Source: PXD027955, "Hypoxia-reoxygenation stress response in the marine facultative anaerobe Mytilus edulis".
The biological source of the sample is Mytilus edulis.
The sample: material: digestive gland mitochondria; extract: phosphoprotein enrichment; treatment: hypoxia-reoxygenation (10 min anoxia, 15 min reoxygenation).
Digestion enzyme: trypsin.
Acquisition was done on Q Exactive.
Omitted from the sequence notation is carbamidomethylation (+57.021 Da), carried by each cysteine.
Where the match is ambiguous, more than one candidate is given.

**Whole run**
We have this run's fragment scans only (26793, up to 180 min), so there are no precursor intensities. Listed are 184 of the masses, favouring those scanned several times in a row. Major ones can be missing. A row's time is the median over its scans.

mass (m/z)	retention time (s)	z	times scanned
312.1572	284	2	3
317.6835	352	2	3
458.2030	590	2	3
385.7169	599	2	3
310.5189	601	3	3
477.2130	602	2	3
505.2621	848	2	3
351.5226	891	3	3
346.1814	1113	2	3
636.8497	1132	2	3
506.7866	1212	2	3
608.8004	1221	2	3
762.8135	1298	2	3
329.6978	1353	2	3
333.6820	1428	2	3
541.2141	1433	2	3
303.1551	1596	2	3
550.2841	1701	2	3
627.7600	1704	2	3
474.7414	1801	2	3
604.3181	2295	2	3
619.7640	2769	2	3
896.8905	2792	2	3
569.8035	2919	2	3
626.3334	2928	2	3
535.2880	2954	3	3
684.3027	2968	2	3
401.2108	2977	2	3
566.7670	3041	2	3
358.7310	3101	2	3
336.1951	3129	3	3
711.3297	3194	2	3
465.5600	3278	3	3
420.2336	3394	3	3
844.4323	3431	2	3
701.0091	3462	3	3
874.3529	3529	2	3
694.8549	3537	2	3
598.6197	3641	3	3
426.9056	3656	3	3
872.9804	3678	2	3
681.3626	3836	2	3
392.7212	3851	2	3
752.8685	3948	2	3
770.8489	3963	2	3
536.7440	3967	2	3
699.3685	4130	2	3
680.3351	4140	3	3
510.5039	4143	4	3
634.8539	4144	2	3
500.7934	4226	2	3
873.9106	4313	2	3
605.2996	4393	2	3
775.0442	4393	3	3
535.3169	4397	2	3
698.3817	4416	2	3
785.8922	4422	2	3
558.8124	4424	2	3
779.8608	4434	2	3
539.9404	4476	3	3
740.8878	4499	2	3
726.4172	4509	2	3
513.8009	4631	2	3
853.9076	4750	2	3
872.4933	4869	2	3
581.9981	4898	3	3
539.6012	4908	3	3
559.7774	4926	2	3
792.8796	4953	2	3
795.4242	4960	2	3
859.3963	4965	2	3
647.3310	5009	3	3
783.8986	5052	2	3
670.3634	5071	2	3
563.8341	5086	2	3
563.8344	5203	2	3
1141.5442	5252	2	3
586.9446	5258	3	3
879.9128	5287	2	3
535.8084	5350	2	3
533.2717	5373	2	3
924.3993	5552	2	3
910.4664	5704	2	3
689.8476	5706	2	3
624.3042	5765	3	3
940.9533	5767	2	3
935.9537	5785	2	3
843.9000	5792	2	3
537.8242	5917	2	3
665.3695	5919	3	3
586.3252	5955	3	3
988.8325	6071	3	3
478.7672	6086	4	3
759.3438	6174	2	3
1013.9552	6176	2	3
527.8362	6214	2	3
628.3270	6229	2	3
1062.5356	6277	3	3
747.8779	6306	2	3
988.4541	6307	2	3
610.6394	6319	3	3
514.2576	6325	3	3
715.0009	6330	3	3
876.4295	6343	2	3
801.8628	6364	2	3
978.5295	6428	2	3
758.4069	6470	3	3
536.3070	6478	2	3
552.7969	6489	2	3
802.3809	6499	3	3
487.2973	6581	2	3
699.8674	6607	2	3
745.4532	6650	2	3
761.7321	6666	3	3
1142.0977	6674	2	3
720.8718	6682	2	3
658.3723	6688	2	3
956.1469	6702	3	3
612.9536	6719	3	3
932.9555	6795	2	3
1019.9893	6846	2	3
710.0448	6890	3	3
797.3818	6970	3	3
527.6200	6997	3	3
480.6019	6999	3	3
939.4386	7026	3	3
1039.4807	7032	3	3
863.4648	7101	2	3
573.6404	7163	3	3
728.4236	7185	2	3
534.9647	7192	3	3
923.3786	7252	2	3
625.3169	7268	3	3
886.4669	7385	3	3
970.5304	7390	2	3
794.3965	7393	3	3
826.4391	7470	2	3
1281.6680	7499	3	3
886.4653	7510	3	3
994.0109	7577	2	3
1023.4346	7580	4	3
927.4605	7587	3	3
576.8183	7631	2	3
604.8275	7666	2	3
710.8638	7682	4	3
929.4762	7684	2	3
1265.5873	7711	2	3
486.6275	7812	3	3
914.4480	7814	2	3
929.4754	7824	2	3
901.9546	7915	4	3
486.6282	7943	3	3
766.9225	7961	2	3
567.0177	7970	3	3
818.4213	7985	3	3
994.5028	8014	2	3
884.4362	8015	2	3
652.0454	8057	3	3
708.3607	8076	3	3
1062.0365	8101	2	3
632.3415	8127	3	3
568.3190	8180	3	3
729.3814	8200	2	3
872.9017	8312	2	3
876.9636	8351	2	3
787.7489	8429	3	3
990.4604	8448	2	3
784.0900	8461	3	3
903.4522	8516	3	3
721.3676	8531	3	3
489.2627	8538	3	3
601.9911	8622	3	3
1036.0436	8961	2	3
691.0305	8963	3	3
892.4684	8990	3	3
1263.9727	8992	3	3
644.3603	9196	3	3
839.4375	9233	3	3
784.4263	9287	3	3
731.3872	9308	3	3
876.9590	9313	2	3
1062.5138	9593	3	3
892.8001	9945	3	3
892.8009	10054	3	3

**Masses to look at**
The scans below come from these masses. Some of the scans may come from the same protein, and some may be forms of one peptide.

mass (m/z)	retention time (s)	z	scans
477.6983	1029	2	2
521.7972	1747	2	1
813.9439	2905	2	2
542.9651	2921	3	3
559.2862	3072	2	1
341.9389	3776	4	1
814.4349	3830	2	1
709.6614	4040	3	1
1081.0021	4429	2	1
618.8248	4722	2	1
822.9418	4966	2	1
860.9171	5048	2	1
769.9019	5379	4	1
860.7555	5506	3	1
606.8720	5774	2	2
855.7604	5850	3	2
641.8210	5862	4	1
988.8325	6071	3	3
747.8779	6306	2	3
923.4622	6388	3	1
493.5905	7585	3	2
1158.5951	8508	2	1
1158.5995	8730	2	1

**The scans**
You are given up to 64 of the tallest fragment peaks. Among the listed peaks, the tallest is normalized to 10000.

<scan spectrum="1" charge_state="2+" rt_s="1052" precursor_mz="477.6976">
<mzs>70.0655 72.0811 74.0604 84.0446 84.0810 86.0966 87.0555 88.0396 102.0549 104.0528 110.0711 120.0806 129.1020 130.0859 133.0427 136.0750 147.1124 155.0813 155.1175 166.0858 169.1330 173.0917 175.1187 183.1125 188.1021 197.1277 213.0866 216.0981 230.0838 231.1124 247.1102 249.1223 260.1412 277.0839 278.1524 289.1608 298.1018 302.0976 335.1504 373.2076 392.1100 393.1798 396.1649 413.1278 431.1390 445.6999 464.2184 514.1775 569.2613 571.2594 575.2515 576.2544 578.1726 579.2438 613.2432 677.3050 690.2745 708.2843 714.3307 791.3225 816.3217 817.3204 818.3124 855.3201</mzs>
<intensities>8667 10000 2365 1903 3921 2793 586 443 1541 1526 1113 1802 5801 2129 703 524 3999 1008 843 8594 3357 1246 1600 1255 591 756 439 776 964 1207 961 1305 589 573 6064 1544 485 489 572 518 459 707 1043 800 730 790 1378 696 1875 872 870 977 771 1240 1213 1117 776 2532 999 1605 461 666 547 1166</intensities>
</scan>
Fragment annotation: {"y1 +K": 147.1124, "y2 +M": 278.1524, "y3 +D": 393.1798, "y4 +A": 464.2184, "y5 +D": 579.2438, "y6 +E": 708.2843, "y7 +M[Oxidation]": 855.3201, "b2 +VM[Oxidation]": 247.1102, "y1-18": 129.1020, "y1-17": 130.0859, "y2-18": 260.1412, "y6-18": 690.2745, "y7-64": 791.3225, "b2-64": 183.1125, "b6-64": 613.2432, "precursor-64(2+)": 445.6999, "internal DAD": 302.0976, "internal M[Oxidation]ED": 392.1100, "internal EDAD": 431.1390, "Imm-V": 72.0811, "Imm-E-18": 84.0446, "Imm-K-17": 84.0810, "Imm-D": 88.0396, "Imm-E": 102.0549, "Imm-M": 104.0528}
Putative peptide: VM[Oxidation]EDADMK - 0.99

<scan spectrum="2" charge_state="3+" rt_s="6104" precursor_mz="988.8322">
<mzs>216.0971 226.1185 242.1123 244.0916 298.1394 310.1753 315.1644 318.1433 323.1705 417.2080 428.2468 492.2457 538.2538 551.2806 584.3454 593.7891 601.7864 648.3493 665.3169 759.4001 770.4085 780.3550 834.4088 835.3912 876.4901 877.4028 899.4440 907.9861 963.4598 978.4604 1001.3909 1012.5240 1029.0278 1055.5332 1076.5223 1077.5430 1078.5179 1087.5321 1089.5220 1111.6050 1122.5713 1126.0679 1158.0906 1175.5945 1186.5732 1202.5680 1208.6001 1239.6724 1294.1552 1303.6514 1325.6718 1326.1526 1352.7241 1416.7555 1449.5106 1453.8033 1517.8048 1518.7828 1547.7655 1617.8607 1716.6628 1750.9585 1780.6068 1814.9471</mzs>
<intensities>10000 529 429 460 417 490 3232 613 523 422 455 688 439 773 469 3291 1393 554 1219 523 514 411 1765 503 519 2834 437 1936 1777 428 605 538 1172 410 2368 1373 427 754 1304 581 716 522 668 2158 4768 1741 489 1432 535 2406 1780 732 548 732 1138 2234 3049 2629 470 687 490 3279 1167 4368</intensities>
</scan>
Fragment annotation: {"y4": 492.2457, "y5 +R": 648.3493, "y7 +GE": 834.4088, "y8 +E": 963.4598, "y9 +L": 1076.5223, "y10 +V": 1175.5945, "y11 +Q": 1303.6514, "y12 +I": 1416.7555, "y13 +T": 1517.8048, "y13(2+)": 759.4001, "y16 +PTV": 1814.9471, "y16(2+)": 907.9861, "y20(2+)": 1122.5713, "y21(2+) +A": 1158.0906, "y22(2+) +T": 1208.6001, "y24(2+) +FS": 1325.6718, "b2 +SQ": 216.0971, "b3 +V": 315.1644, "y4-64": 428.2468, "y5-64": 584.3454, "y7-64": 770.4085, "y10-64": 1111.6050, "y11-64": 1239.6724, "y13-64": 1453.8033, "y16-64": 1750.9585, "y19-17(2+)": 1078.5179, "b3-17": 298.1394, "internal QP": 226.1185, "internal N[Deamidated]Q": 244.0916}
Putative peptide: SQVFSTAADN[Deamidated]QPTVTIQVLEGERPM[Oxidation]TK - 0.35; SQVFSTAADNQ[Deamidated]PTVTIQVLEGERPM[Oxidation]TK - 0.20; SQVFSTAADNQPTVTIQVLEGERPM[Oxidation]TK selected as M+1 - 0.15

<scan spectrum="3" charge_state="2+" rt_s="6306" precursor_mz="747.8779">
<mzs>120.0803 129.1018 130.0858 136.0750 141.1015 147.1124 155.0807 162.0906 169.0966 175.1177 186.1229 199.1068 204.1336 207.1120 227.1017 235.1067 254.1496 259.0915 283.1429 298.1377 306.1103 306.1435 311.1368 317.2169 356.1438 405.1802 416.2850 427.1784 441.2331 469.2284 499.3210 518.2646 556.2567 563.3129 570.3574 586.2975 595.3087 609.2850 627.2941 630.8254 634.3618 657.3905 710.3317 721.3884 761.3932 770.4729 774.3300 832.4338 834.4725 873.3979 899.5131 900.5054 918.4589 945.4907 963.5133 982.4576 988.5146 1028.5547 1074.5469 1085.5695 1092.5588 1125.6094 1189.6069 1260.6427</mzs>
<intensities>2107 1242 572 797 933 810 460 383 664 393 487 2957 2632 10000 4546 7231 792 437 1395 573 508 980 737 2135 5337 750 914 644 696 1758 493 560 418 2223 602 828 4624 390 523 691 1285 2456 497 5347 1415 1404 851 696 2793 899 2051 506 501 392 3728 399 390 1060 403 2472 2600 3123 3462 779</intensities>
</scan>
Fragment annotation: {"y1 +K": 147.1124, "y2 +G": 204.1336, "y3 +L": 317.2169, "y4 +V": 416.2850, "y6 +AM[Oxidation]": 634.3618, "y7 +S": 721.3884, "y8 +I": 834.4725, "y9 +E": 963.5133, "y10 +E": 1092.5588, "y11 +P": 1189.6069, "y11(2+)": 595.3087, "y12 +A": 1260.6427, "y12(2+)": 630.8254, "b2 +SF": 235.1067, "b3 +A": 306.1435, "y1-18": 129.1018, "y1-17": 130.0858, "y2-18": 186.1229, "y5-64": 499.3210, "y6-64": 570.3574, "y7-64": 657.3905, "y8-64": 770.4729, "y9-64": 899.5131, "y10-64": 1028.5547, "y10-18": 1074.5469, "y11-64": 1125.6094, "y11-64(2+)": 563.3129, "y11-18(2+)": 586.2975, "a2": 207.1120, "internal AP-28": 141.1015, "internal AP": 169.0966, "internal PE-28": 199.1068, "internal PE": 227.1017, "internal EE": 259.0915, "internal APE": 298.1377, "internal SAM[Oxidation]": 306.1103, "internal PEE": 356.1438, "internal SAM[Oxidation]V": 405.1802, "internal APEE": 427.1784, "internal PEEI": 469.2284, "internal PEEIS": 556.2567, "internal PEEISA": 627.2941, "Imm-F": 120.0803}
Putative peptide: SFAPEEISAM[Oxidation]VLGK - 0.99

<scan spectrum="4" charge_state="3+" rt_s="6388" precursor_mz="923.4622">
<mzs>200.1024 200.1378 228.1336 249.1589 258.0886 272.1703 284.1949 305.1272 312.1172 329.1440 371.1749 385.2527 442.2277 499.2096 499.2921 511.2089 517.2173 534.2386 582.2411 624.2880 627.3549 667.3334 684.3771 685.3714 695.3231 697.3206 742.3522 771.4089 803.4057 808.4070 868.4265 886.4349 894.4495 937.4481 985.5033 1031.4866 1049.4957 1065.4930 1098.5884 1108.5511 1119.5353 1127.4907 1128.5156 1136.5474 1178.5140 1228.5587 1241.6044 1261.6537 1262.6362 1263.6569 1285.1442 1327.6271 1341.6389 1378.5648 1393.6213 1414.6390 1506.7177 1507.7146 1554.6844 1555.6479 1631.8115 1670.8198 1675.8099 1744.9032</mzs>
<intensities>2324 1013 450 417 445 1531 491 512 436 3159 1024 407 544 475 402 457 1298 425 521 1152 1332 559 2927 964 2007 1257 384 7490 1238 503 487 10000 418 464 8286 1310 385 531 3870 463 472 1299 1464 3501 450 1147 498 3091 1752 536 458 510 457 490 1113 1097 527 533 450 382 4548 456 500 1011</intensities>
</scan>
Fragment annotation: {"y2 +PR": 272.1703, "y3 +L": 385.2527, "y4 +N": 499.2921, "y6 +GA": 627.3549, "y7 +G": 684.3771, "y8 +S": 771.4089, "y9 +D": 886.4349, "y10 +V": 985.5033, "y11 +L": 1098.5884, "y12 +Y": 1261.6537, "y15 +PCI": 1631.8115, "y16 +L": 1744.9032, "b2 +AQ": 200.1024, "b3 +E": 329.1440, "b4 +I": 442.2277, "b10": 1136.5474, "b12 +PC": 1393.6213, "b12(2+)": 697.3206, "b13 +I": 1506.7177, "y9-18": 868.4265, "b3-17": 312.1172, "a10": 1108.5511, "internal NL-28": 200.1378, "internal NL": 228.1336, "internal PC": 258.0886, "internal LPC": 371.1749, "internal MQNH": 511.2089, "internal PCIY": 534.2386, "b13 13C": 1507.7146}
Putative peptide: AQEIAMQNHLPCIYLVDSGGANLPR selected as M+1 - 0.99

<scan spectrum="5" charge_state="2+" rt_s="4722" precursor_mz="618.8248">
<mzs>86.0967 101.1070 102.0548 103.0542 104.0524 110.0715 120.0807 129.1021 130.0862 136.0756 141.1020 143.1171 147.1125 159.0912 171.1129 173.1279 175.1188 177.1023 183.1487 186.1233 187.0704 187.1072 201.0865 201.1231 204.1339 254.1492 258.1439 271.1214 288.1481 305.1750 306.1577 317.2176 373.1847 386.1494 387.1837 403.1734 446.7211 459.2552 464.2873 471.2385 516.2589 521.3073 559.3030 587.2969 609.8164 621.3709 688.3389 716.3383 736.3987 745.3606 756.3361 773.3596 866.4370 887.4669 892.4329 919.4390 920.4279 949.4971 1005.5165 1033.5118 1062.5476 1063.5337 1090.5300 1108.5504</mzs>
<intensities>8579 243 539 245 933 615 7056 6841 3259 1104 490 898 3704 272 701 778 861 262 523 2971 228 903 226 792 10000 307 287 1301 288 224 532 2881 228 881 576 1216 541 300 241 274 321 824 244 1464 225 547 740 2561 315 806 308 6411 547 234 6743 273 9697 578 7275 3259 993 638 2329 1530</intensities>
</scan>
Fragment annotation: {"y1 +K": 147.1125, "y2 +G": 204.1339, "y3 +L": 317.2176, "y4 +F": 464.2873, "y5 +G": 521.3073, "y9": 949.4971, "b2 +MR": 288.1481, "b3 +D": 403.1734, "b4 +I": 516.2589, "b5 +A": 587.2969, "b6 +E": 716.3383, "b7 +G": 773.3596, "b7(2+)": 387.1837, "b8 +F": 920.4279, "b9 +L": 1033.5118, "b10 +G": 1090.5300, "y1-18": 129.1021, "y1-17": 130.0862, "y2-18": 186.1233, "y2-17": 187.1072, "b2-17": 271.1214, "b3-17": 386.1494, "b7-17": 756.3361, "a5": 559.3030, "a6": 688.3389, "a7": 745.3606, "a8": 892.4329, "a9": 1005.5165, "precursor-18(2+)": 609.8164, "internal LG-28": 143.1171, "internal LG": 171.1129, "internal EG": 187.0704, "internal AE": 201.0865, "Imm-L/I": 86.0967, "Imm-K": 101.1070, "Imm-E": 102.0548, "Imm-M": 104.0524, "Imm-F": 120.0807}
Putative peptide: MRDIAEGFLGK - 0.99

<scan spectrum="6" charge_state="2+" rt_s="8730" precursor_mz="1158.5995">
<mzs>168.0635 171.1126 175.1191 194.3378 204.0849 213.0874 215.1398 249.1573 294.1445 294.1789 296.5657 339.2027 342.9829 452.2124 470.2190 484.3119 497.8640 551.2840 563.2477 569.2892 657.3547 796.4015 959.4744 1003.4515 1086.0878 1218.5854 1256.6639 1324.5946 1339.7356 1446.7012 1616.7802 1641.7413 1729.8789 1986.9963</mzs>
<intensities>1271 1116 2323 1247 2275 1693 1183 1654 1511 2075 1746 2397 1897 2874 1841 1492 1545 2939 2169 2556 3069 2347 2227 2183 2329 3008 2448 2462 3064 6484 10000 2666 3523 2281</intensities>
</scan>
Fragment annotation: {"y2 +FK": 294.1789, "y7": 796.4015, "y8 +Y": 959.4744, "y11 +GTT": 1218.5854, "y13 +DL": 1446.7012, "y15 +GI": 1616.7802, "y16 +I": 1729.8789, "y19 +GTV": 1986.9963, "b13": 1256.6639, "b2-18": 213.0874, "b5-18": 470.2190, "b6-18": 569.2892, "b14-18": 1339.7356, "internal IG": 171.1126}
Putative peptide: ETVGTVIGIDLGTTYSCVGVFK - 0.90

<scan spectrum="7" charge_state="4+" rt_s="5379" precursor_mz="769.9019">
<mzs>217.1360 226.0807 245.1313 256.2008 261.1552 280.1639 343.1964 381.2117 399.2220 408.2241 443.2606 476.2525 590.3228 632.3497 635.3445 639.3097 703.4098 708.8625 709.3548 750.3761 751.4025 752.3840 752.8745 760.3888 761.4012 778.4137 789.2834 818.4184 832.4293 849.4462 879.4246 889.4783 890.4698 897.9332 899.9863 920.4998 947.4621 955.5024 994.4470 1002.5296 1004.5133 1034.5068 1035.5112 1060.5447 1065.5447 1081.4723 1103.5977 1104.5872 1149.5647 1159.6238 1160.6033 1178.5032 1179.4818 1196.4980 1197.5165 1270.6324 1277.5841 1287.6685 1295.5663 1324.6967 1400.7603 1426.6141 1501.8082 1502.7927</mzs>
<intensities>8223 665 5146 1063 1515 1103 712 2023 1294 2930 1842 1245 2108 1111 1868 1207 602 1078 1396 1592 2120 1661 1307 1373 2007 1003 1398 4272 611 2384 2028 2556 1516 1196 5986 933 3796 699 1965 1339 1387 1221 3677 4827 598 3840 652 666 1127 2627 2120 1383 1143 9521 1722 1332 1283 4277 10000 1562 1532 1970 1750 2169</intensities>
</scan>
Fragment annotation: {"y4": 476.2525, "y5 +R": 632.3497, "y6 +E": 761.4012, "y7 +G": 818.4184, "y8 +E": 947.4621, "y9 +L": 1060.5447, "y10 +V": 1159.6238, "y11 +Q": 1287.6685, "y12 +I": 1400.7603, "y13 +T": 1501.8082, "y13(2+)": 751.4025, "y16(2+) +PTV": 899.9863, "b4": 443.2606, "b5 +F": 590.3228, "b7 +ST": 778.4137, "b8 +A": 849.4462, "b9 +A": 920.4998, "b10 +D": 1035.5112, "b11 +N": 1149.5647, "b12(2+) +Q": 639.3097, "y11-17": 1270.6324, "y11-18(2+)": 635.3445, "y17-17(2+)": 955.5024, "b7-18": 760.3888, "b8-17": 832.4293, "internal TIQ": 343.1964, "internal PTVT": 399.2220}
Putative peptide: KSQVFSTAADNQPTVTIQVLEGERPMTK selected as M+1 - 0.99

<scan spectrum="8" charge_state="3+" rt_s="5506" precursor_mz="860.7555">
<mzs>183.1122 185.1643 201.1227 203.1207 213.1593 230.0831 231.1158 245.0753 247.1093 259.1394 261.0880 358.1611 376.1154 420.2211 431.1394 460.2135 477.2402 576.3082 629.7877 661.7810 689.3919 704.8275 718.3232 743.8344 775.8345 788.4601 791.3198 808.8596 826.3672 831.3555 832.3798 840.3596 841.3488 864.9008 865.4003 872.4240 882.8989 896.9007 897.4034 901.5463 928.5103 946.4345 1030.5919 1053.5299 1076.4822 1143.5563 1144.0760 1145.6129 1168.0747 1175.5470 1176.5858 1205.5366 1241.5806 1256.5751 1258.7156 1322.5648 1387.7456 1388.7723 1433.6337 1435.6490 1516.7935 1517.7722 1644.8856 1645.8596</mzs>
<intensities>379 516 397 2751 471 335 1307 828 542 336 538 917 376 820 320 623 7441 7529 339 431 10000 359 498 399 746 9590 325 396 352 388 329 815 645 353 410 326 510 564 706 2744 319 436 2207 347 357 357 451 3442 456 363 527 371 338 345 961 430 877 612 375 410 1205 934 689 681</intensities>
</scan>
Fragment annotation: {"y4": 420.2211, "y5 +G": 477.2402, "y6 +V": 576.3082, "y7 +L": 689.3919, "y8 +V": 788.4601, "y9 +I": 901.5463, "y10 +E": 1030.5919, "y11 +D": 1145.6129, "y13 +EI": 1387.7456, "y14 +E": 1516.7935, "y15 +K": 1644.8856, "y19(2+)": 1053.5299, "b2 +VM": 231.1158, "b11": 1322.5648, "b11(2+)": 661.7810, "b12 +I": 1435.6490, "b12(2+)": 718.3232, "b13(2+) +D": 775.8345, "b14(2+) +E": 840.3596, "b15(2+) +I": 896.9007, "b16(2+) +V": 946.4345, "y2-17": 259.1394, "y5-17": 460.2135, "b14-18(2+)": 831.3555, "a2": 203.1207, "internal IV-28": 185.1643, "internal IV": 213.1593, "internal ED": 245.0753, "internal ME": 261.0880, "internal EID": 358.1611, "internal MED": 376.1154, "internal EDAD": 431.1394, "b15(2+) 13C": 897.4034}
Putative peptide: VMEDADM[Oxidation]KKEEIDEIVLVGGSTR - 0.85; VM[Oxidation]EDADMKKEEIDEIVLVGGSTR - 0.10

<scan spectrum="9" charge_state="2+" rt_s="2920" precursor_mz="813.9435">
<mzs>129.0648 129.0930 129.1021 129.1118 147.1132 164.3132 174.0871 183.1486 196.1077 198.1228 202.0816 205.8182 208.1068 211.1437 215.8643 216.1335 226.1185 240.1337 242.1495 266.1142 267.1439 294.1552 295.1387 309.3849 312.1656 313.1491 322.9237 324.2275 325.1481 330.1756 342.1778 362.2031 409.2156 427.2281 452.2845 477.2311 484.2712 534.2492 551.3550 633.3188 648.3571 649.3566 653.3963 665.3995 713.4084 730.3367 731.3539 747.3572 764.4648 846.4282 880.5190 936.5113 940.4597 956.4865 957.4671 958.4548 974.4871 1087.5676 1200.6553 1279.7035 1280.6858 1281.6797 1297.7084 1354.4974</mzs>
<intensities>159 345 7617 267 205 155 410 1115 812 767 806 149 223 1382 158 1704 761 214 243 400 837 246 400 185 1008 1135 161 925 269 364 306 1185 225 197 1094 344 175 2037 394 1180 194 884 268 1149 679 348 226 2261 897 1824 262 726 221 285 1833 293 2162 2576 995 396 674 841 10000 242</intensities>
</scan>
Fragment annotation: {"y1 +K": 147.1132, "y3 +SQ": 362.2031, "y4 +D": 477.2311, "y5 +G": 534.2492, "y6 +V": 633.3188, "y7 +N": 747.3572, "y8 +V": 846.4282, "y9 +Q": 974.4871, "y10 +I": 1087.5676, "y11 +I": 1200.6553, "y12 +P": 1297.7084, "y12(2+)": 649.3566, "y13(2+) +K": 713.4084, "b2 +NS": 202.0816, "b3 +K": 330.1756, "b4 +P": 427.2281, "b6 +II": 653.3963, "b8 +QV": 880.5190, "y1-18": 129.1021, "y7-17": 730.3367, "y9-18": 956.4865, "y9-17": 957.4671, "y12-18": 1279.7035, "y12-17": 1280.6858, "b3-18": 312.1656, "b3-17": 313.1491, "b4-18": 409.2156, "a2": 174.0871, "internal PI-28": 183.1486, "internal SK-18": 198.1228, "internal PI": 211.1437, "internal SK": 216.1335, "internal IQ": 242.1495, "internal PII": 324.2275, "internal QVN": 342.1778, "internal PIIQ": 452.2845, "internal PIIQV": 551.3550, "internal PIIQVN": 665.3995, "y12-17 13C": 1281.6797}
Putative peptide: NSKPIIQVNVGDSQK - 0.99

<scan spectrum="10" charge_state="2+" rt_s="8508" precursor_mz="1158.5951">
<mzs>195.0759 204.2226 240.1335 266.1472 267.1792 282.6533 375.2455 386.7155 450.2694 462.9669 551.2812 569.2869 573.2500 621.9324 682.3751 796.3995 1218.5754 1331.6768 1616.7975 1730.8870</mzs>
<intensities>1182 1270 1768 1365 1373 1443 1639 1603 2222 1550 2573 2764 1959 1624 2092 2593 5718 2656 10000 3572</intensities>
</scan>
The same precursor as scan 6, but 4 min earlier. Shared peaks include scan 6's y7, y11 and y15.
Fragment annotation: {"y4": 450.2694, "y7 +SCV": 796.3995, "y11": 1218.5754, "y12 +L": 1331.6768, "y15 +GID": 1616.7975, "b6-18": 569.2869, "b7-18": 682.3751}
Putative peptide: ETVGTVIGIDLGTTYSCVGVFK - 0.60

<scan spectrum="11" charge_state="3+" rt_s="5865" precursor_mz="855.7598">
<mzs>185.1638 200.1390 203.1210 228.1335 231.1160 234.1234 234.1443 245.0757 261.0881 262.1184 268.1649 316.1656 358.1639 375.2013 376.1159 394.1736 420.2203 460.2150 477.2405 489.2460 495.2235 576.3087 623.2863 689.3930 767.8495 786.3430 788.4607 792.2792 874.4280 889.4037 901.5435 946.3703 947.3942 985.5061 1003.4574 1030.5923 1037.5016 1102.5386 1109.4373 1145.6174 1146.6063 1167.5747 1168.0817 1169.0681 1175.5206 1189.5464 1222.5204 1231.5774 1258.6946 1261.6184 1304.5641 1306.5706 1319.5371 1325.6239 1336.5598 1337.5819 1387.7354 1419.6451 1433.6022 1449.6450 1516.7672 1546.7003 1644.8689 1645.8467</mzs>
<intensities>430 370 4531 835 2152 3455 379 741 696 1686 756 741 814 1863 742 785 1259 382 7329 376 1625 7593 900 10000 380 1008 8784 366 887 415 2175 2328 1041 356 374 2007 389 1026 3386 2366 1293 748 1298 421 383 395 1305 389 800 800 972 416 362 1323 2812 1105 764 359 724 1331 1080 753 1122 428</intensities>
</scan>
Fragment annotation: {"y4": 420.2203, "y5 +G": 477.2405, "y6 +V": 576.3087, "y7 +L": 689.3930, "y8 +V": 788.4607, "y9 +I": 901.5435, "y10 +E": 1030.5923, "y11 +D": 1145.6174, "y12 +I": 1258.6946, "y13 +E": 1387.7354, "y14 +E": 1516.7672, "y15 +K": 1644.8689, "y21(2+)": 1167.5747, "b2 +VM": 231.1160, "b7": 792.2792, "b11": 1306.5706, "b12 +I": 1419.6451, "b13(2+) +D": 767.8495, "y5-17": 460.2150, "a2": 203.1210, "internal ED": 245.0757, "internal ME": 261.0881, "internal MED": 376.1159, "y21(2+) 13C": 1168.0817}
Putative peptide: VMEDADMKKEEIDEIVLVGGSTR selected as M+1 - 0.99

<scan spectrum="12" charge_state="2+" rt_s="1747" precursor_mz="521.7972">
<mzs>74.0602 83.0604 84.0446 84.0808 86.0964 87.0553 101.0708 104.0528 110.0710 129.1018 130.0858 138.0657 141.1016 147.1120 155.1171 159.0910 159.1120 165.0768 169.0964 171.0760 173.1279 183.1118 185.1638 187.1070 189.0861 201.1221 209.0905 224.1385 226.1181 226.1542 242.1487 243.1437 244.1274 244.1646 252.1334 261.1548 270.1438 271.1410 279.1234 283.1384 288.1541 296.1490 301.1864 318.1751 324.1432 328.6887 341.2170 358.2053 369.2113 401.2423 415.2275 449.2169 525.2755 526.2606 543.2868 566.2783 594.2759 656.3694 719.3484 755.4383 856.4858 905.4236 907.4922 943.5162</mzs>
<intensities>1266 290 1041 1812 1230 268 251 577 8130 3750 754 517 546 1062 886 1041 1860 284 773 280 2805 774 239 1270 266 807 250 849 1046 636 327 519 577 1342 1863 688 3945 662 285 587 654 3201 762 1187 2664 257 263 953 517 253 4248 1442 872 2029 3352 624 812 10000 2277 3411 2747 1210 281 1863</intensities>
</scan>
Fragment annotation: {"y1 +K": 147.1120, "y2 +P": 244.1646, "y3 +G": 301.1864, "y4 +G": 358.2053, "y5 +G": 415.2275, "y6 +Q": 543.2868, "y7 +I": 656.3694, "y7(2+)": 328.6887, "y8 +V": 755.4383, "y9 +T": 856.4858, "y10 +S": 943.5162, "b2 +VS": 187.1070, "b3 +T": 288.1541, "y1-18": 129.1018, "y1-17": 130.0858, "y2-18": 226.1542, "y6-17": 526.2606, "b2-18": 169.0964, "b3-18": 270.1438, "b4-18": 369.2113, "a2": 159.1120, "internal ST-18": 171.0760, "internal TV-28": 173.1279, "internal TV-18": 183.1118, "internal ST": 189.0861, "internal TV": 201.1221, "internal IQ": 242.1487, "internal VIQ": 341.2170, "Imm-T": 74.0602, "Imm-Q-17": 84.0446, "Imm-K-17": 84.0808, "Imm-L/I": 86.0964, "Imm-Q": 101.0708}
Putative peptide: VSTVIQGGGPK - 0.99
Apparently also in the isolation window: HWGGGVMGNK (2+, m/z 521.75): y2 261.1548, y3 318.1751, b2 324.1432, y4 449.2169, b6 594.2759, y8 719.3484, y9 905.4236

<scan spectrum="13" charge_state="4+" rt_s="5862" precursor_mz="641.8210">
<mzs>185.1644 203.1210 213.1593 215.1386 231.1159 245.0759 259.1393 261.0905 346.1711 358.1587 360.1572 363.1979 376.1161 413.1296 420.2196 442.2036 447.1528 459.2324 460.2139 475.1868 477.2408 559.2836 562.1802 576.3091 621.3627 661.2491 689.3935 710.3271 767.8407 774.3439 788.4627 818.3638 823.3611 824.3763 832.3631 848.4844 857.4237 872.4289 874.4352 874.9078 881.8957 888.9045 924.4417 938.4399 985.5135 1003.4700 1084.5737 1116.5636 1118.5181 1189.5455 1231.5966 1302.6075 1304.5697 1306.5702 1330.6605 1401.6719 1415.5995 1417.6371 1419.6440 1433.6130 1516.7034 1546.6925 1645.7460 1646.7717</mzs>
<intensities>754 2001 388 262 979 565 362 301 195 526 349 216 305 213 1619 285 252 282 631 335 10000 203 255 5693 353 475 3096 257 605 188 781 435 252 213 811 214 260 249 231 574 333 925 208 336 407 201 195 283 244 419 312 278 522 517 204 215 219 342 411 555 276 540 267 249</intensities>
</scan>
Relative to scan 8, the neutral mass is about 15.99 Da lighter. The peaks in common include that scan's b2, y4, y5, y6, y7 and y8. Moved by the same mass, divided by the ion's charge: that scan's b11 to 1306.5702, b12 to 1419.6440, b12(2+) to 710.3271, b13(2+) to 767.8407, b14(2+) to 832.3631.
Fragment annotation: {"y3 +STR": 363.1979, "y4 +G": 420.2196, "y5 +G": 477.2408, "y6 +V": 576.3091, "y7 +L": 689.3935, "y8 +V": 788.4627, "b2 +VM": 231.1159, "b3 +E": 360.1572, "b4 +D": 475.1868, "b6 +AD": 661.2491, "b11": 1306.5702, "b12 +I": 1419.6440, "b12(2+)": 710.3271, "b13(2+) +D": 767.8407, "b14(2+) +E": 832.3631, "b15(2+) +I": 888.9045, "b16(2+) +V": 938.4399, "y2-17": 259.1393, "y3-17": 346.1711, "y5-18": 459.2324, "y5-17": 460.2139, "y6-17": 559.2836, "b14-18(2+)": 823.3611, "a2": 203.1210, "internal IV-28": 185.1644, "internal IV": 213.1593, "internal ED": 245.0759, "internal ME": 261.0905, "internal EID": 358.1587, "internal MED": 376.1161, "internal MEDA": 447.1528}
Putative peptide: VMEDADMKKEEIDEIVLVGGSTR - 0.99

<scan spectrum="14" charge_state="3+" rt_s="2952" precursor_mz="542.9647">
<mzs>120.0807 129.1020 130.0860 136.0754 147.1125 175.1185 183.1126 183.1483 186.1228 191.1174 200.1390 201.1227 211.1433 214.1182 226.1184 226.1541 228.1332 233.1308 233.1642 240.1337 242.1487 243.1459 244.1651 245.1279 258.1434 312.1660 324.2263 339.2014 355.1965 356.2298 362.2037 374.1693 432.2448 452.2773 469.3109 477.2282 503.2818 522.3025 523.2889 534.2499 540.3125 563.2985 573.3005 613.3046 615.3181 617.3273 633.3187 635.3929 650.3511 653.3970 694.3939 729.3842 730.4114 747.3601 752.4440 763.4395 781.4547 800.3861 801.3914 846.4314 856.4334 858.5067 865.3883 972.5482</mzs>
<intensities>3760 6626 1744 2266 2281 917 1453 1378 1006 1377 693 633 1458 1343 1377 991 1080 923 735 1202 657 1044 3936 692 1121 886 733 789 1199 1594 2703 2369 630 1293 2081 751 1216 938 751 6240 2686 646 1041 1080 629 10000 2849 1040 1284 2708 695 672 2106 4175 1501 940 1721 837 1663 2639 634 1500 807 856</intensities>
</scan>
Same neutral mass as scan 9, at another charge. Recurring here: that scan's b6, y1, y3, y4, y5, y6, y7 and y8.
Fragment annotation: {"y1 +K": 147.1125, "y3 +SQ": 362.2037, "y4 +D": 477.2282, "y5 +G": 534.2499, "y6 +V": 633.3187, "y7 +N": 747.3601, "y8 +V": 846.4314, "b4(2+)": 214.1182, "b5 +I": 540.3125, "b6 +I": 653.3970, "b7 +Q": 781.4547, "y1-18": 129.1020, "y1-17": 130.0860, "y2-17": 258.1434, "b3-18": 312.1660, "b5-18": 522.3025, "b5-17": 523.2889, "b7-18": 763.4395, "internal PII": 324.2263}
Putative peptide: NSKPIIQVNVGDSQK - 0.98

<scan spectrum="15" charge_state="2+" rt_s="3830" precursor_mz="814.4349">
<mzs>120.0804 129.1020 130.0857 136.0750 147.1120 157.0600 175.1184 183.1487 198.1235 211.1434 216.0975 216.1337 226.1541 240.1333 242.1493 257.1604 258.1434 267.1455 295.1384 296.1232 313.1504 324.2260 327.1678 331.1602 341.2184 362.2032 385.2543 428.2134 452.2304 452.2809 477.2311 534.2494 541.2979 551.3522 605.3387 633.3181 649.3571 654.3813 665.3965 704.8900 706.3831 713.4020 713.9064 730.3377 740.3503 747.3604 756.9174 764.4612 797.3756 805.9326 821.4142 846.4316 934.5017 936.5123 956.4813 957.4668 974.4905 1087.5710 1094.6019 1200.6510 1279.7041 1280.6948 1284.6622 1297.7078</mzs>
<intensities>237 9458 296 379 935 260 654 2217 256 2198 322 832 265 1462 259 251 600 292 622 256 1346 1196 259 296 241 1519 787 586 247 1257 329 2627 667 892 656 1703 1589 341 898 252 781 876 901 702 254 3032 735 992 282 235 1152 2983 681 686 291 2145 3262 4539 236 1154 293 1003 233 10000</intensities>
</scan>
Compared with scan 9, this peptide measures about 0.98 Da heavier. Recurring here: scan 9's y7, y8, y9, y10, y11, y12, y12(2+) and y13(2+). Shifted by that mass: that scan's b3 to 331.1602, b4 to 428.2134, b6 to 654.3813.
Fragment annotation: {"y1 +K": 147.1120, "y3 +SQ": 362.2032, "y4 +D": 477.2311, "y5 +G": 534.2494, "y6 +V": 633.3181, "y7 +N": 747.3604, "y8 +V": 846.4316, "y9 +Q": 974.4905, "y10 +I": 1087.5710, "y11 +I": 1200.6510, "y12 +P": 1297.7078, "y12(2+)": 649.3571, "y13(2+) +K": 713.4020, "y14(2+) +S": 756.9174, "b3 +N[Deamidated]SK": 331.1602, "b4 +P": 428.2134, "b5 +I": 541.2979, "b6 +I": 654.3813, "b10": 1094.6019, "y1-18": 129.1020, "y1-17": 130.0857, "y2-18": 257.1604, "y2-17": 258.1434, "y7-17": 730.3377, "y9-18": 956.4813, "y9-17": 957.4668, "y12-18": 1279.7041, "y12-17": 1280.6948, "y13-17(2+)": 704.8900, "b3-18": 313.1504, "precursor-17(2+)": 805.9326, "internal PI-28": 183.1487, "internal SK-18": 198.1235, "internal PI": 211.1434, "internal SQ": 216.0975, "internal SK": 216.1337, "internal KP": 226.1541, "internal IQ": 242.1493, "internal PII": 324.2260, "internal IQV": 341.2184, "internal PIIQV": 551.3522, "internal PIIQVN": 665.3965, "y13(2+) 13C": 713.9064}
Putative peptide: N[Deamidated]SKPIIQVNVGDSQK - 0.98

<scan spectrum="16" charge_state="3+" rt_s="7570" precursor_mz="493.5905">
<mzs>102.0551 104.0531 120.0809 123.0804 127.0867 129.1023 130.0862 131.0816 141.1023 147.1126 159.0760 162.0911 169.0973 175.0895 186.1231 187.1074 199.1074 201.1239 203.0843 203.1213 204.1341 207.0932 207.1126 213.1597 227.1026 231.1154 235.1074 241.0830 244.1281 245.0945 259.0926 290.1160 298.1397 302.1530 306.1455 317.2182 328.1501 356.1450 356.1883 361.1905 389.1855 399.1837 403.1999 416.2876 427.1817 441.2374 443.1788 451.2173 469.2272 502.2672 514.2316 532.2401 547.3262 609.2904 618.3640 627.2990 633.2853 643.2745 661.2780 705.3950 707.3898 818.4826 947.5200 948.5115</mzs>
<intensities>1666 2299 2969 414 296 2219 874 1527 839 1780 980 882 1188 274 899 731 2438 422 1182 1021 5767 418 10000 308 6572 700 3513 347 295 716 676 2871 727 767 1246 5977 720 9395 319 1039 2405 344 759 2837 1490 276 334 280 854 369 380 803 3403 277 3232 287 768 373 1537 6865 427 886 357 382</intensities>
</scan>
Compared with scan 3, the neutral mass is about 15.99 Da lighter. The peaks in common include that scan's b2, b3, y1, y2, y3 and y4. Moved by the same mass: that scan's y6 to 618.3640, y7 to 705.3950, y8 to 818.4826, y9 to 947.5200.
Fragment annotation: {"y1 +K": 147.1126, "y2 +G": 204.1341, "y3 +L": 317.2182, "y4 +V": 416.2876, "y5 +M": 547.3262, "y6 +A": 618.3640, "y7 +S": 705.3950, "y8 +I": 818.4826, "y9 +E": 947.5200, "b2 +SF": 235.1074, "b3 +A": 306.1455, "b4 +P": 403.1999, "b5 +E": 532.2401, "b6 +E": 661.2780, "y1-18": 129.1023, "y1-17": 130.0862, "y2-18": 186.1231, "y2-17": 187.1074, "b5-18": 514.2316, "b6-18": 643.2745, "a2": 207.1126, "a6": 633.2853, "internal SA-28": 131.0816, "internal AP-28": 141.1023, "internal SA": 159.0760, "internal AP": 169.0973, "internal AM-28": 175.0895, "internal PE-28": 199.1074, "internal IS": 201.1239, "internal AM": 203.0843, "internal MV-28": 203.1213, "internal VL": 213.1597, "internal PE": 227.1026, "internal MV": 231.1154, "internal EE-18": 241.0830, "internal EE": 259.0926, "internal SAM": 290.1160, "internal APE": 298.1397, "internal AMV": 302.1530, "internal PEE": 356.1450, "internal SAMV": 389.1855, "internal APEE": 427.1817, "internal PEEI": 469.2272, "internal PEEISA": 627.2990, "Imm-E": 102.0551, "Imm-M": 104.0531, "Imm-F": 120.0809}
Putative peptide: SFAPEEISAMVLGK - 0.99

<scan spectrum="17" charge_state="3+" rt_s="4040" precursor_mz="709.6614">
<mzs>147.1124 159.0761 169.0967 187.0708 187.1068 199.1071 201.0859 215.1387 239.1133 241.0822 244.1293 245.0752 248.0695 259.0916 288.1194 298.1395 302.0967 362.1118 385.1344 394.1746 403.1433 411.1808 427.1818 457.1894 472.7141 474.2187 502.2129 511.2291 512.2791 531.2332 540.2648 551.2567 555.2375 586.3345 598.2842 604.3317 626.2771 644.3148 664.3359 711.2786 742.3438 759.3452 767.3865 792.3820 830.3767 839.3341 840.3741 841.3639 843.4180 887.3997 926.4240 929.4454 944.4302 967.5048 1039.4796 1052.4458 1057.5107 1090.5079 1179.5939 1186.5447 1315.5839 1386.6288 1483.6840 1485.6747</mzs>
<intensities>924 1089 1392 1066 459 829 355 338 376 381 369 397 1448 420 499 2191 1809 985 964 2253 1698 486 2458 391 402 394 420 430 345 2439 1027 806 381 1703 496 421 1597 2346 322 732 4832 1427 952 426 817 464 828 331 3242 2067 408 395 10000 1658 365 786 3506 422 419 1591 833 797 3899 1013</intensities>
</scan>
Fragment annotation: {"y1 +K": 147.1124, "y3 +CS": 394.1746, "y4 +H": 531.2332, "y5 +L": 644.3148, "y6 +D": 759.3452, "y7 +A": 830.3767, "y8 +G": 887.3997, "y9 +G": 944.4302, "y9(2+)": 472.7141, "y10 +L": 1057.5107, "y11 +E": 1186.5447, "y12 +E": 1315.5839, "y13 +A": 1386.6288, "y14(2+) +P": 742.3438, "b3 +AAT": 244.1293, "y9-18": 926.4240, "y10-18": 1039.4796, "y16-18(2+)": 840.3741, "b7-18": 626.2771, "b11-18": 1052.4458, "internal TG": 159.0761, "internal PA": 169.0967, "internal GE": 187.0708, "internal AE": 201.0859, "internal EE-18": 241.0822, "internal ED": 245.0752, "internal CS": 248.0695, "internal EE": 259.0916, "internal TGE": 288.1194, "internal PAE": 298.1395, "internal GED": 302.0967, "internal TGED": 403.1433, "internal LHC": 411.1808, "internal PAEE": 427.1818, "internal PAEEL": 540.2648}
Putative peptide: AATGEDVPAEELGGADLHCSK - 0.99

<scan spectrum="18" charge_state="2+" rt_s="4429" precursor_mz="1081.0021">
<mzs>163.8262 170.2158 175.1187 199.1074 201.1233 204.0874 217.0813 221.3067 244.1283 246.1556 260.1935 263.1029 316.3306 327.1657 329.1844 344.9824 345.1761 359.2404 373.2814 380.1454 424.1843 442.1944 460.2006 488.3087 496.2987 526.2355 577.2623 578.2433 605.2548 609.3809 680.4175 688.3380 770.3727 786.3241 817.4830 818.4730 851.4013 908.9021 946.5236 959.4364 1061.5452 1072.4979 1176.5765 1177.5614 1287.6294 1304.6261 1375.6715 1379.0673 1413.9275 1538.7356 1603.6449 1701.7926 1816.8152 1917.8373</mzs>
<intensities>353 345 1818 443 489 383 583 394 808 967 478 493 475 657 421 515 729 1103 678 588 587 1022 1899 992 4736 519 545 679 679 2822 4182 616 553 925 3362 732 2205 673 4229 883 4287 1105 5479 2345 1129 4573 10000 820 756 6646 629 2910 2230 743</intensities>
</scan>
Fragment annotation: {"y1 +R": 175.1187, "y2 +A": 246.1556, "y3 +I": 359.2404, "y4 +H": 496.2987, "y5 +L": 609.3809, "y6 +A": 680.4175, "y7 +H": 817.4830, "y8 +E": 946.5236, "y9 +D": 1061.5452, "y10 +D": 1176.5765, "y11 +Q": 1304.6261, "y12 +A": 1375.6715, "y12(2+)": 688.3380, "y13 +Y": 1538.7356, "y14 +Y": 1701.7926, "y14(2+)": 851.4013, "y15 +D": 1816.8152, "y15(2+)": 908.9021, "y16(2+) +T": 959.4364, "b3 +SGV": 244.1283, "b4 +T": 345.1761, "b5 +D": 460.2006, "b7 +YY": 786.3241, "b4-18": 327.1657, "b5-18": 442.1944, "b6-18": 605.2548, "precursor-17(2+)": 1072.4979, "internal VT": 201.1233, "internal TD": 217.0813, "internal TDY": 380.1454}
Putative peptide: SGVTDYYAQDDEHALHIAR - 0.99

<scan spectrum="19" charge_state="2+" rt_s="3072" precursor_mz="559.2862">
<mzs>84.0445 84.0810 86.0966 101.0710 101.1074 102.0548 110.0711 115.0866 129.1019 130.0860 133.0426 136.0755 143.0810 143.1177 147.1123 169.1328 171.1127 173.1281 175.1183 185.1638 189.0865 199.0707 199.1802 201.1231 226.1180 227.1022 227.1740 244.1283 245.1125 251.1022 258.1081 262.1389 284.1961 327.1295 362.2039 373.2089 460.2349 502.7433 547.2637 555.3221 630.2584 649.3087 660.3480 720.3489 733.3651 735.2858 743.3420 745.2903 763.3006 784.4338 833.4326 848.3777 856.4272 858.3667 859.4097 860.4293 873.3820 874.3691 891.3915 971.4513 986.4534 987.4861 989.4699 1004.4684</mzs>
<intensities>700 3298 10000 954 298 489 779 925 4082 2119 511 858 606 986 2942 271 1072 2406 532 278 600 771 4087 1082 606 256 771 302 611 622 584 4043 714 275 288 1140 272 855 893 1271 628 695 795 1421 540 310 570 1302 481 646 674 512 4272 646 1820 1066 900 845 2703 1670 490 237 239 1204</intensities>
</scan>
Fragment annotation: {"y1 +K": 147.1123, "y2 +D": 262.1389, "y7": 891.3915, "y8 +I": 1004.4684, "y8(2+)": 502.7433, "b2 +LI": 227.1740, "b3 +G": 284.1961, "b5 +RD": 555.3221, "b7 +WD": 856.4272, "b8 +D": 971.4513, "y1-18": 129.1019, "y1-17": 130.0860, "y2-18": 244.1283, "y2-17": 245.1125, "y7-18": 873.3820, "y7-17": 874.3691, "a2": 199.1802, "internal IG-28": 143.1177, "internal IG": 171.1127, "Imm-K-17": 84.0810, "Imm-L/I": 86.0966, "Imm-K": 101.1074}
Putative peptide: LIGRDWDDK - 0.99

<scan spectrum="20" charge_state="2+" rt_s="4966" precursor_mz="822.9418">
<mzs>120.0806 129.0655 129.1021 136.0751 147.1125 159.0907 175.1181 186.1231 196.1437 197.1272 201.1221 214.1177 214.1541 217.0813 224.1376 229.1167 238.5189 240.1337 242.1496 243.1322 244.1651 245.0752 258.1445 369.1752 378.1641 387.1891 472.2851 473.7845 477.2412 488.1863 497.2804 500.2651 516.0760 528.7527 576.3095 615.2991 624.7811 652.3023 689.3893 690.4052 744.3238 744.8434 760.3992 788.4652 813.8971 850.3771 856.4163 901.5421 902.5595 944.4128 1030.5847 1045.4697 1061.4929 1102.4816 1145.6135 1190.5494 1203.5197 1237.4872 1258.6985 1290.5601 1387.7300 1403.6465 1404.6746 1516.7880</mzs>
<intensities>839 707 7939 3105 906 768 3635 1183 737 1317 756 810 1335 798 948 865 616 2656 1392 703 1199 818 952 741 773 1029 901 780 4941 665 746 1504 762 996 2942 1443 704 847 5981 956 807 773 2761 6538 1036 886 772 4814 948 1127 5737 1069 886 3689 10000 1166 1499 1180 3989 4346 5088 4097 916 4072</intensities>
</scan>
Against scan 13, this peptide measures about 919.39 Da lighter. The peaks in common include that scan's y5, y6, y7 and y8. Moved by the same mass: that scan's b11 to 387.1891 (b3 here), b12 to 500.2651 (b4 here).
Fragment annotation: {"y1 +R": 175.1181, "y5": 477.2412, "y6 +V": 576.3095, "y7 +L": 689.3893, "y8 +V": 788.4652, "y9 +I": 901.5421, "y10 +E": 1030.5847, "y11 +D": 1145.6135, "y12 +I": 1258.6985, "y13 +E": 1387.7300, "y14 +E": 1516.7880, "b2 +KE": 258.1445, "b3 +E": 387.1891, "b4 +I": 500.2651, "b5 +D": 615.2991, "b2-18": 240.1337, "b3-18": 369.1752, "internal ID-28": 201.1221, "internal VGG": 214.1177, "internal DE-28": 217.0813, "internal ID": 229.1167, "internal EI": 243.1322, "internal DE": 245.0752}
Putative peptide: KEEIDEIVLVGGSTR - 0.99

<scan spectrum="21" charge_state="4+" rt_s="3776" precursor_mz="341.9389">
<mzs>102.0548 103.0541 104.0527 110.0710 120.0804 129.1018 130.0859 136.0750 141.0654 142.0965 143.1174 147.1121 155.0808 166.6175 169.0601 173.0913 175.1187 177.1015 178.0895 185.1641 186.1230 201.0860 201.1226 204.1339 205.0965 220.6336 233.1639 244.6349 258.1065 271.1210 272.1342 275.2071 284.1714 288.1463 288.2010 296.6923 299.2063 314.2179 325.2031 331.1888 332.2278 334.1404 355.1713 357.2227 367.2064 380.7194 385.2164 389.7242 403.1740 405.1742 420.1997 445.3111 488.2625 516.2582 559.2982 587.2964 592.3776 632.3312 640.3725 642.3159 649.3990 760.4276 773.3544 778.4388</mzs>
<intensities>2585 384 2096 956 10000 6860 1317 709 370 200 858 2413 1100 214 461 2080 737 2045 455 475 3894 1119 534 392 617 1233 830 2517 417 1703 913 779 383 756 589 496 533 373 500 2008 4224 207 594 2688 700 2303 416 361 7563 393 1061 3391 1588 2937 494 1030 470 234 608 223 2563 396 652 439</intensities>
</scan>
Relative to scan 5, this peptide measures about 128.09 Da heavier. The peaks in common include that scan's b2, b3, b4, b5, b7 and y1. Moved by the same mass: that scan's y2 to 332.2278 (y3 here), y3 to 445.3111 (y4 here), y4 to 592.3776 (y5 here), y5 to 649.3990 (y6 here).
Fragment annotation: {"y1 +K": 147.1121, "y2 +K": 275.2071, "y3 +G": 332.2278, "y3(2+)": 166.6175, "y4 +L": 445.3111, "y5 +F": 592.3776, "y5(2+)": 296.6923, "y6 +G": 649.3990, "y6(2+)": 325.2031, "y7 +E": 778.4388, "y7(2+)": 389.7242, "b2 +MR": 288.1463, "b3 +D": 403.1740, "b4 +I": 516.2582, "b5 +A": 587.2964, "b7 +EG": 773.3544, "y1-18": 129.1018, "y1-17": 130.0859, "y3-18": 314.2179, "y7-18": 760.4276, "y7-18(2+)": 380.7194, "b2-17": 271.1210, "a4": 488.2625, "a5": 559.2982, "internal AE-28": 173.0913, "internal GF-28": 177.1015, "internal GK": 186.1230, "internal AE": 201.0860, "internal GF": 205.0965, "internal AEG": 258.1065, "internal RD": 272.1342, "internal LGK": 299.2063, "internal EGF": 334.1404, "internal RDI": 385.2164, "internal AEGF": 405.1742, "Imm-E": 102.0548, "Imm-M": 104.0527, "Imm-F": 120.0804}
Putative peptide: MRDIAEGFLGKK - 0.99

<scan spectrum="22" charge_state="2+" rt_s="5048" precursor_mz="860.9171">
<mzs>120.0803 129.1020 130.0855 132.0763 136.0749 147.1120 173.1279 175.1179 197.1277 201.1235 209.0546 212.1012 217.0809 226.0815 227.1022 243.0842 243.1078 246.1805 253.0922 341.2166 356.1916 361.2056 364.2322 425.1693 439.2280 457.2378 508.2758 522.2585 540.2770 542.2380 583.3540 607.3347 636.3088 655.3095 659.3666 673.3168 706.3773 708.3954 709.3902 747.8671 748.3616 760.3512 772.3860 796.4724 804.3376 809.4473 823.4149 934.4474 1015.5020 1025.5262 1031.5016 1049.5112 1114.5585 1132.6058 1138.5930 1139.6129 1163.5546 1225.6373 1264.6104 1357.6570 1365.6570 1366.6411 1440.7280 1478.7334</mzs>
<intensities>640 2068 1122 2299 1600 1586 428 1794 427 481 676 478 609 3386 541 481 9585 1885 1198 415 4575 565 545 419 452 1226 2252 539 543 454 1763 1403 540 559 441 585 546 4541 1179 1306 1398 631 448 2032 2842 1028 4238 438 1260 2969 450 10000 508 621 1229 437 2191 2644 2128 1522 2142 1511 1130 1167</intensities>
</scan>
Fragment annotation: {"y1 +K": 147.1120, "y2 +V": 246.1805, "y3 +D": 361.2056, "y4 +F": 508.2758, "y5 +V": 607.3347, "y6 +T": 708.3954, "y7 +N[Deamidated]": 823.4149, "y9 +PE": 1049.5112, "y10 +N": 1163.5546, "y11 +T": 1264.6104, "y12 +T": 1365.6570, "y13 +L": 1478.7334, "b2 +NQ": 243.1078, "b3 +L": 356.1916, "b4 +T": 457.2378, "y1-18": 129.1020, "y1-17": 130.0855, "y8-18": 934.4474, "y9-18": 1031.5016, "b2-17": 226.0815, "b4-18": 439.2280, "b5-18": 540.2770, "b6-17": 655.3095, "internal TV-28": 173.1279, "internal TV": 201.1235, "internal NP": 212.1012, "internal N[Deamidated]T": 217.0809, "internal PE": 227.1022, "Imm-F": 120.0803}
Putative peptide: NQLTTNPEN[Deamidated]TVFDVK - 0.98

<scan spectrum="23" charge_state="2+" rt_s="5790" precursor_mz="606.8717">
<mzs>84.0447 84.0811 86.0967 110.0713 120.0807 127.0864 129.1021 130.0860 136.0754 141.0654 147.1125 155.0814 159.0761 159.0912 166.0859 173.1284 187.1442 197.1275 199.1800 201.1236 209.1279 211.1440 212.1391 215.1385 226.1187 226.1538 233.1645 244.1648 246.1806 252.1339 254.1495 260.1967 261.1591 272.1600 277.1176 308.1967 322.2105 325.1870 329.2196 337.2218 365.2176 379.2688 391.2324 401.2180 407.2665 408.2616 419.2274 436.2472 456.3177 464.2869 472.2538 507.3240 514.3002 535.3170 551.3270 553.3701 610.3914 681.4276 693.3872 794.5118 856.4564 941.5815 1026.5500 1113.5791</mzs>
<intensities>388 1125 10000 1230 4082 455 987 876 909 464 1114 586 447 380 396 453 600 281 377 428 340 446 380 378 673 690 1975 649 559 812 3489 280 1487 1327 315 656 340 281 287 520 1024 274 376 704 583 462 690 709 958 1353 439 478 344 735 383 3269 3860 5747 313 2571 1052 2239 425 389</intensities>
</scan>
Fragment annotation: {"y1 +K": 147.1125, "y2 +V": 246.1806, "y4 +PL": 456.3177, "y5 +P": 553.3701, "y6 +G": 610.3914, "y7 +A": 681.4276, "y8 +L": 794.5118, "y9 +F": 941.5815, "b2 +GT": 159.0761, "b3 +I": 272.1600, "b4 +F": 419.2274, "y1-18": 129.1021, "y1-17": 130.0860, "b2-18": 141.0654, "b3-18": 254.1495, "b4-18": 401.2180, "b5-18": 514.3002, "a3": 244.1648, "a4": 391.2324, "internal GP-28": 127.0864, "internal GP": 155.0814, "internal TI-28": 187.1442, "internal TI-18": 197.1275, "internal PL": 211.1440, "internal TI": 215.1385, "internal AGP": 226.1187, "internal IF-28": 233.1645, "internal GPP": 252.1339, "internal IF": 261.1591, "internal PPL": 308.1967, "internal GPPL": 365.2176, "internal PPLV": 407.2665, "Imm-K-17": 84.0811, "Imm-L/I": 86.0967, "Imm-F": 120.0807}
Putative peptide: GTIFLAGPPLVK - 0.99

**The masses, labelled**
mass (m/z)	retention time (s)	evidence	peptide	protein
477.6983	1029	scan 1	VM[Oxidation]EDADMK	HSPA5 (A0A8S3T5E1)
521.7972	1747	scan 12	VSTVIQGGGPK	methylcrotonoyl-CoA carboxylase (A0A8S3RI43)
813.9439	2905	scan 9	NSKPIIQVNVGDSQK	HSPA5 (A0A8S3T5E1)
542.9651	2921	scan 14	NSKPIIQVNVGDSQK	HSPA5 (A0A8S3T5E1)
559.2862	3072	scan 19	LIGRDWDDK	HSPA5 (A0A8S3T5E1)
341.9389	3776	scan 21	MRDIAEGFLGKK	HSPA5 (A0A8S3T5E1)
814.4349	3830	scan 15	N[Deamidated]SKPIIQVNVGDSQK	HSPA5 (A0A8S3T5E1)
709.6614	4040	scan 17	AATGEDVPAEELGGADLHCSK	methylcrotonoyl-CoA carboxylase (A0A8S3RI43)
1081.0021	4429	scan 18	SGVTDYYAQDDEHALHIAR	methylcrotonoyl-CoA carboxylase (A0A8S3RI43)
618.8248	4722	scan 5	MRDIAEGFLGK	HSPA5 (A0A8S3T5E1)
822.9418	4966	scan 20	KEEIDEIVLVGGSTR	HSPA5 (A0A8S3T5E1)
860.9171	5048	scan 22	NQLTTNPEN[Deamidated]TVFDVK	HSPA5 (A0A8S3T5E1)
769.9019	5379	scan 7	KSQVFSTAADNQPTVTIQVLEGERPMTK selected as M+1	HSPA5 (A0A8S3T5E1)
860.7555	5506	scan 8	VMEDADM[Oxidation]KKEEIDEIVLVGGSTR (site uncertain)	HSPA5 (A0A8S3T5E1)
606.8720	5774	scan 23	GTIFLAGPPLVK	methylcrotonoyl-CoA carboxylase (A0A8S3RI43)
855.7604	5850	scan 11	VMEDADMKKEEIDEIVLVGGSTR selected as M+1	HSPA5 (A0A8S3T5E1)
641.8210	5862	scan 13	VMEDADMKKEEIDEIVLVGGSTR	HSPA5 (A0A8S3T5E1)
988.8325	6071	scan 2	SQVFSTAADN[Deamidated]QPTVTIQVLEGERPM[Oxidation]TK (only a guess)	HSPA5 (A0A8S3T5E1), if the peptide is right
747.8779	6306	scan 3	SFAPEEISAM[Oxidation]VLGK	HSPA5 (A0A8S3T5E1)
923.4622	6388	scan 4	AQEIAMQNHLPCIYLVDSGGANLPR selected as M+1	methylcrotonoyl-CoA carboxylase (A0A8S3RI43)
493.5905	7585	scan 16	SFAPEEISAMVLGK	HSPA5 (A0A8S3T5E1)
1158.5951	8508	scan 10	ETVGTVIGIDLGTTYSCVGVFK (uncertain)	HSPA5 (A0A8S3T5E1), if the peptide is right
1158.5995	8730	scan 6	ETVGTVIGIDLGTTYSCVGVFK	HSPA5 (A0A8S3T5E1)

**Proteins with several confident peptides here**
- Scans 1, 3, 5, 6, 7, 8, 9, 11, 13, 14, 15, 16, 19, 20, 21 and 22: 11 peptides of HSPA5 (MEDL_40066, A0A8S3T5E1). These scans cover residues 43-64, 100-114, 116-124, 141-181, 362-384 and 464-491 of its 679 residues. Scans 2 and 10 may belong here too.
- Scans 4, 12, 17, 18 and 23: 5 peptides of methylcrotonoyl-CoA carboxylase (MEDL_20769, A0A8S3RI43). These scans cover residues 62-72, 158-182 and 239-290 of its 295 residues.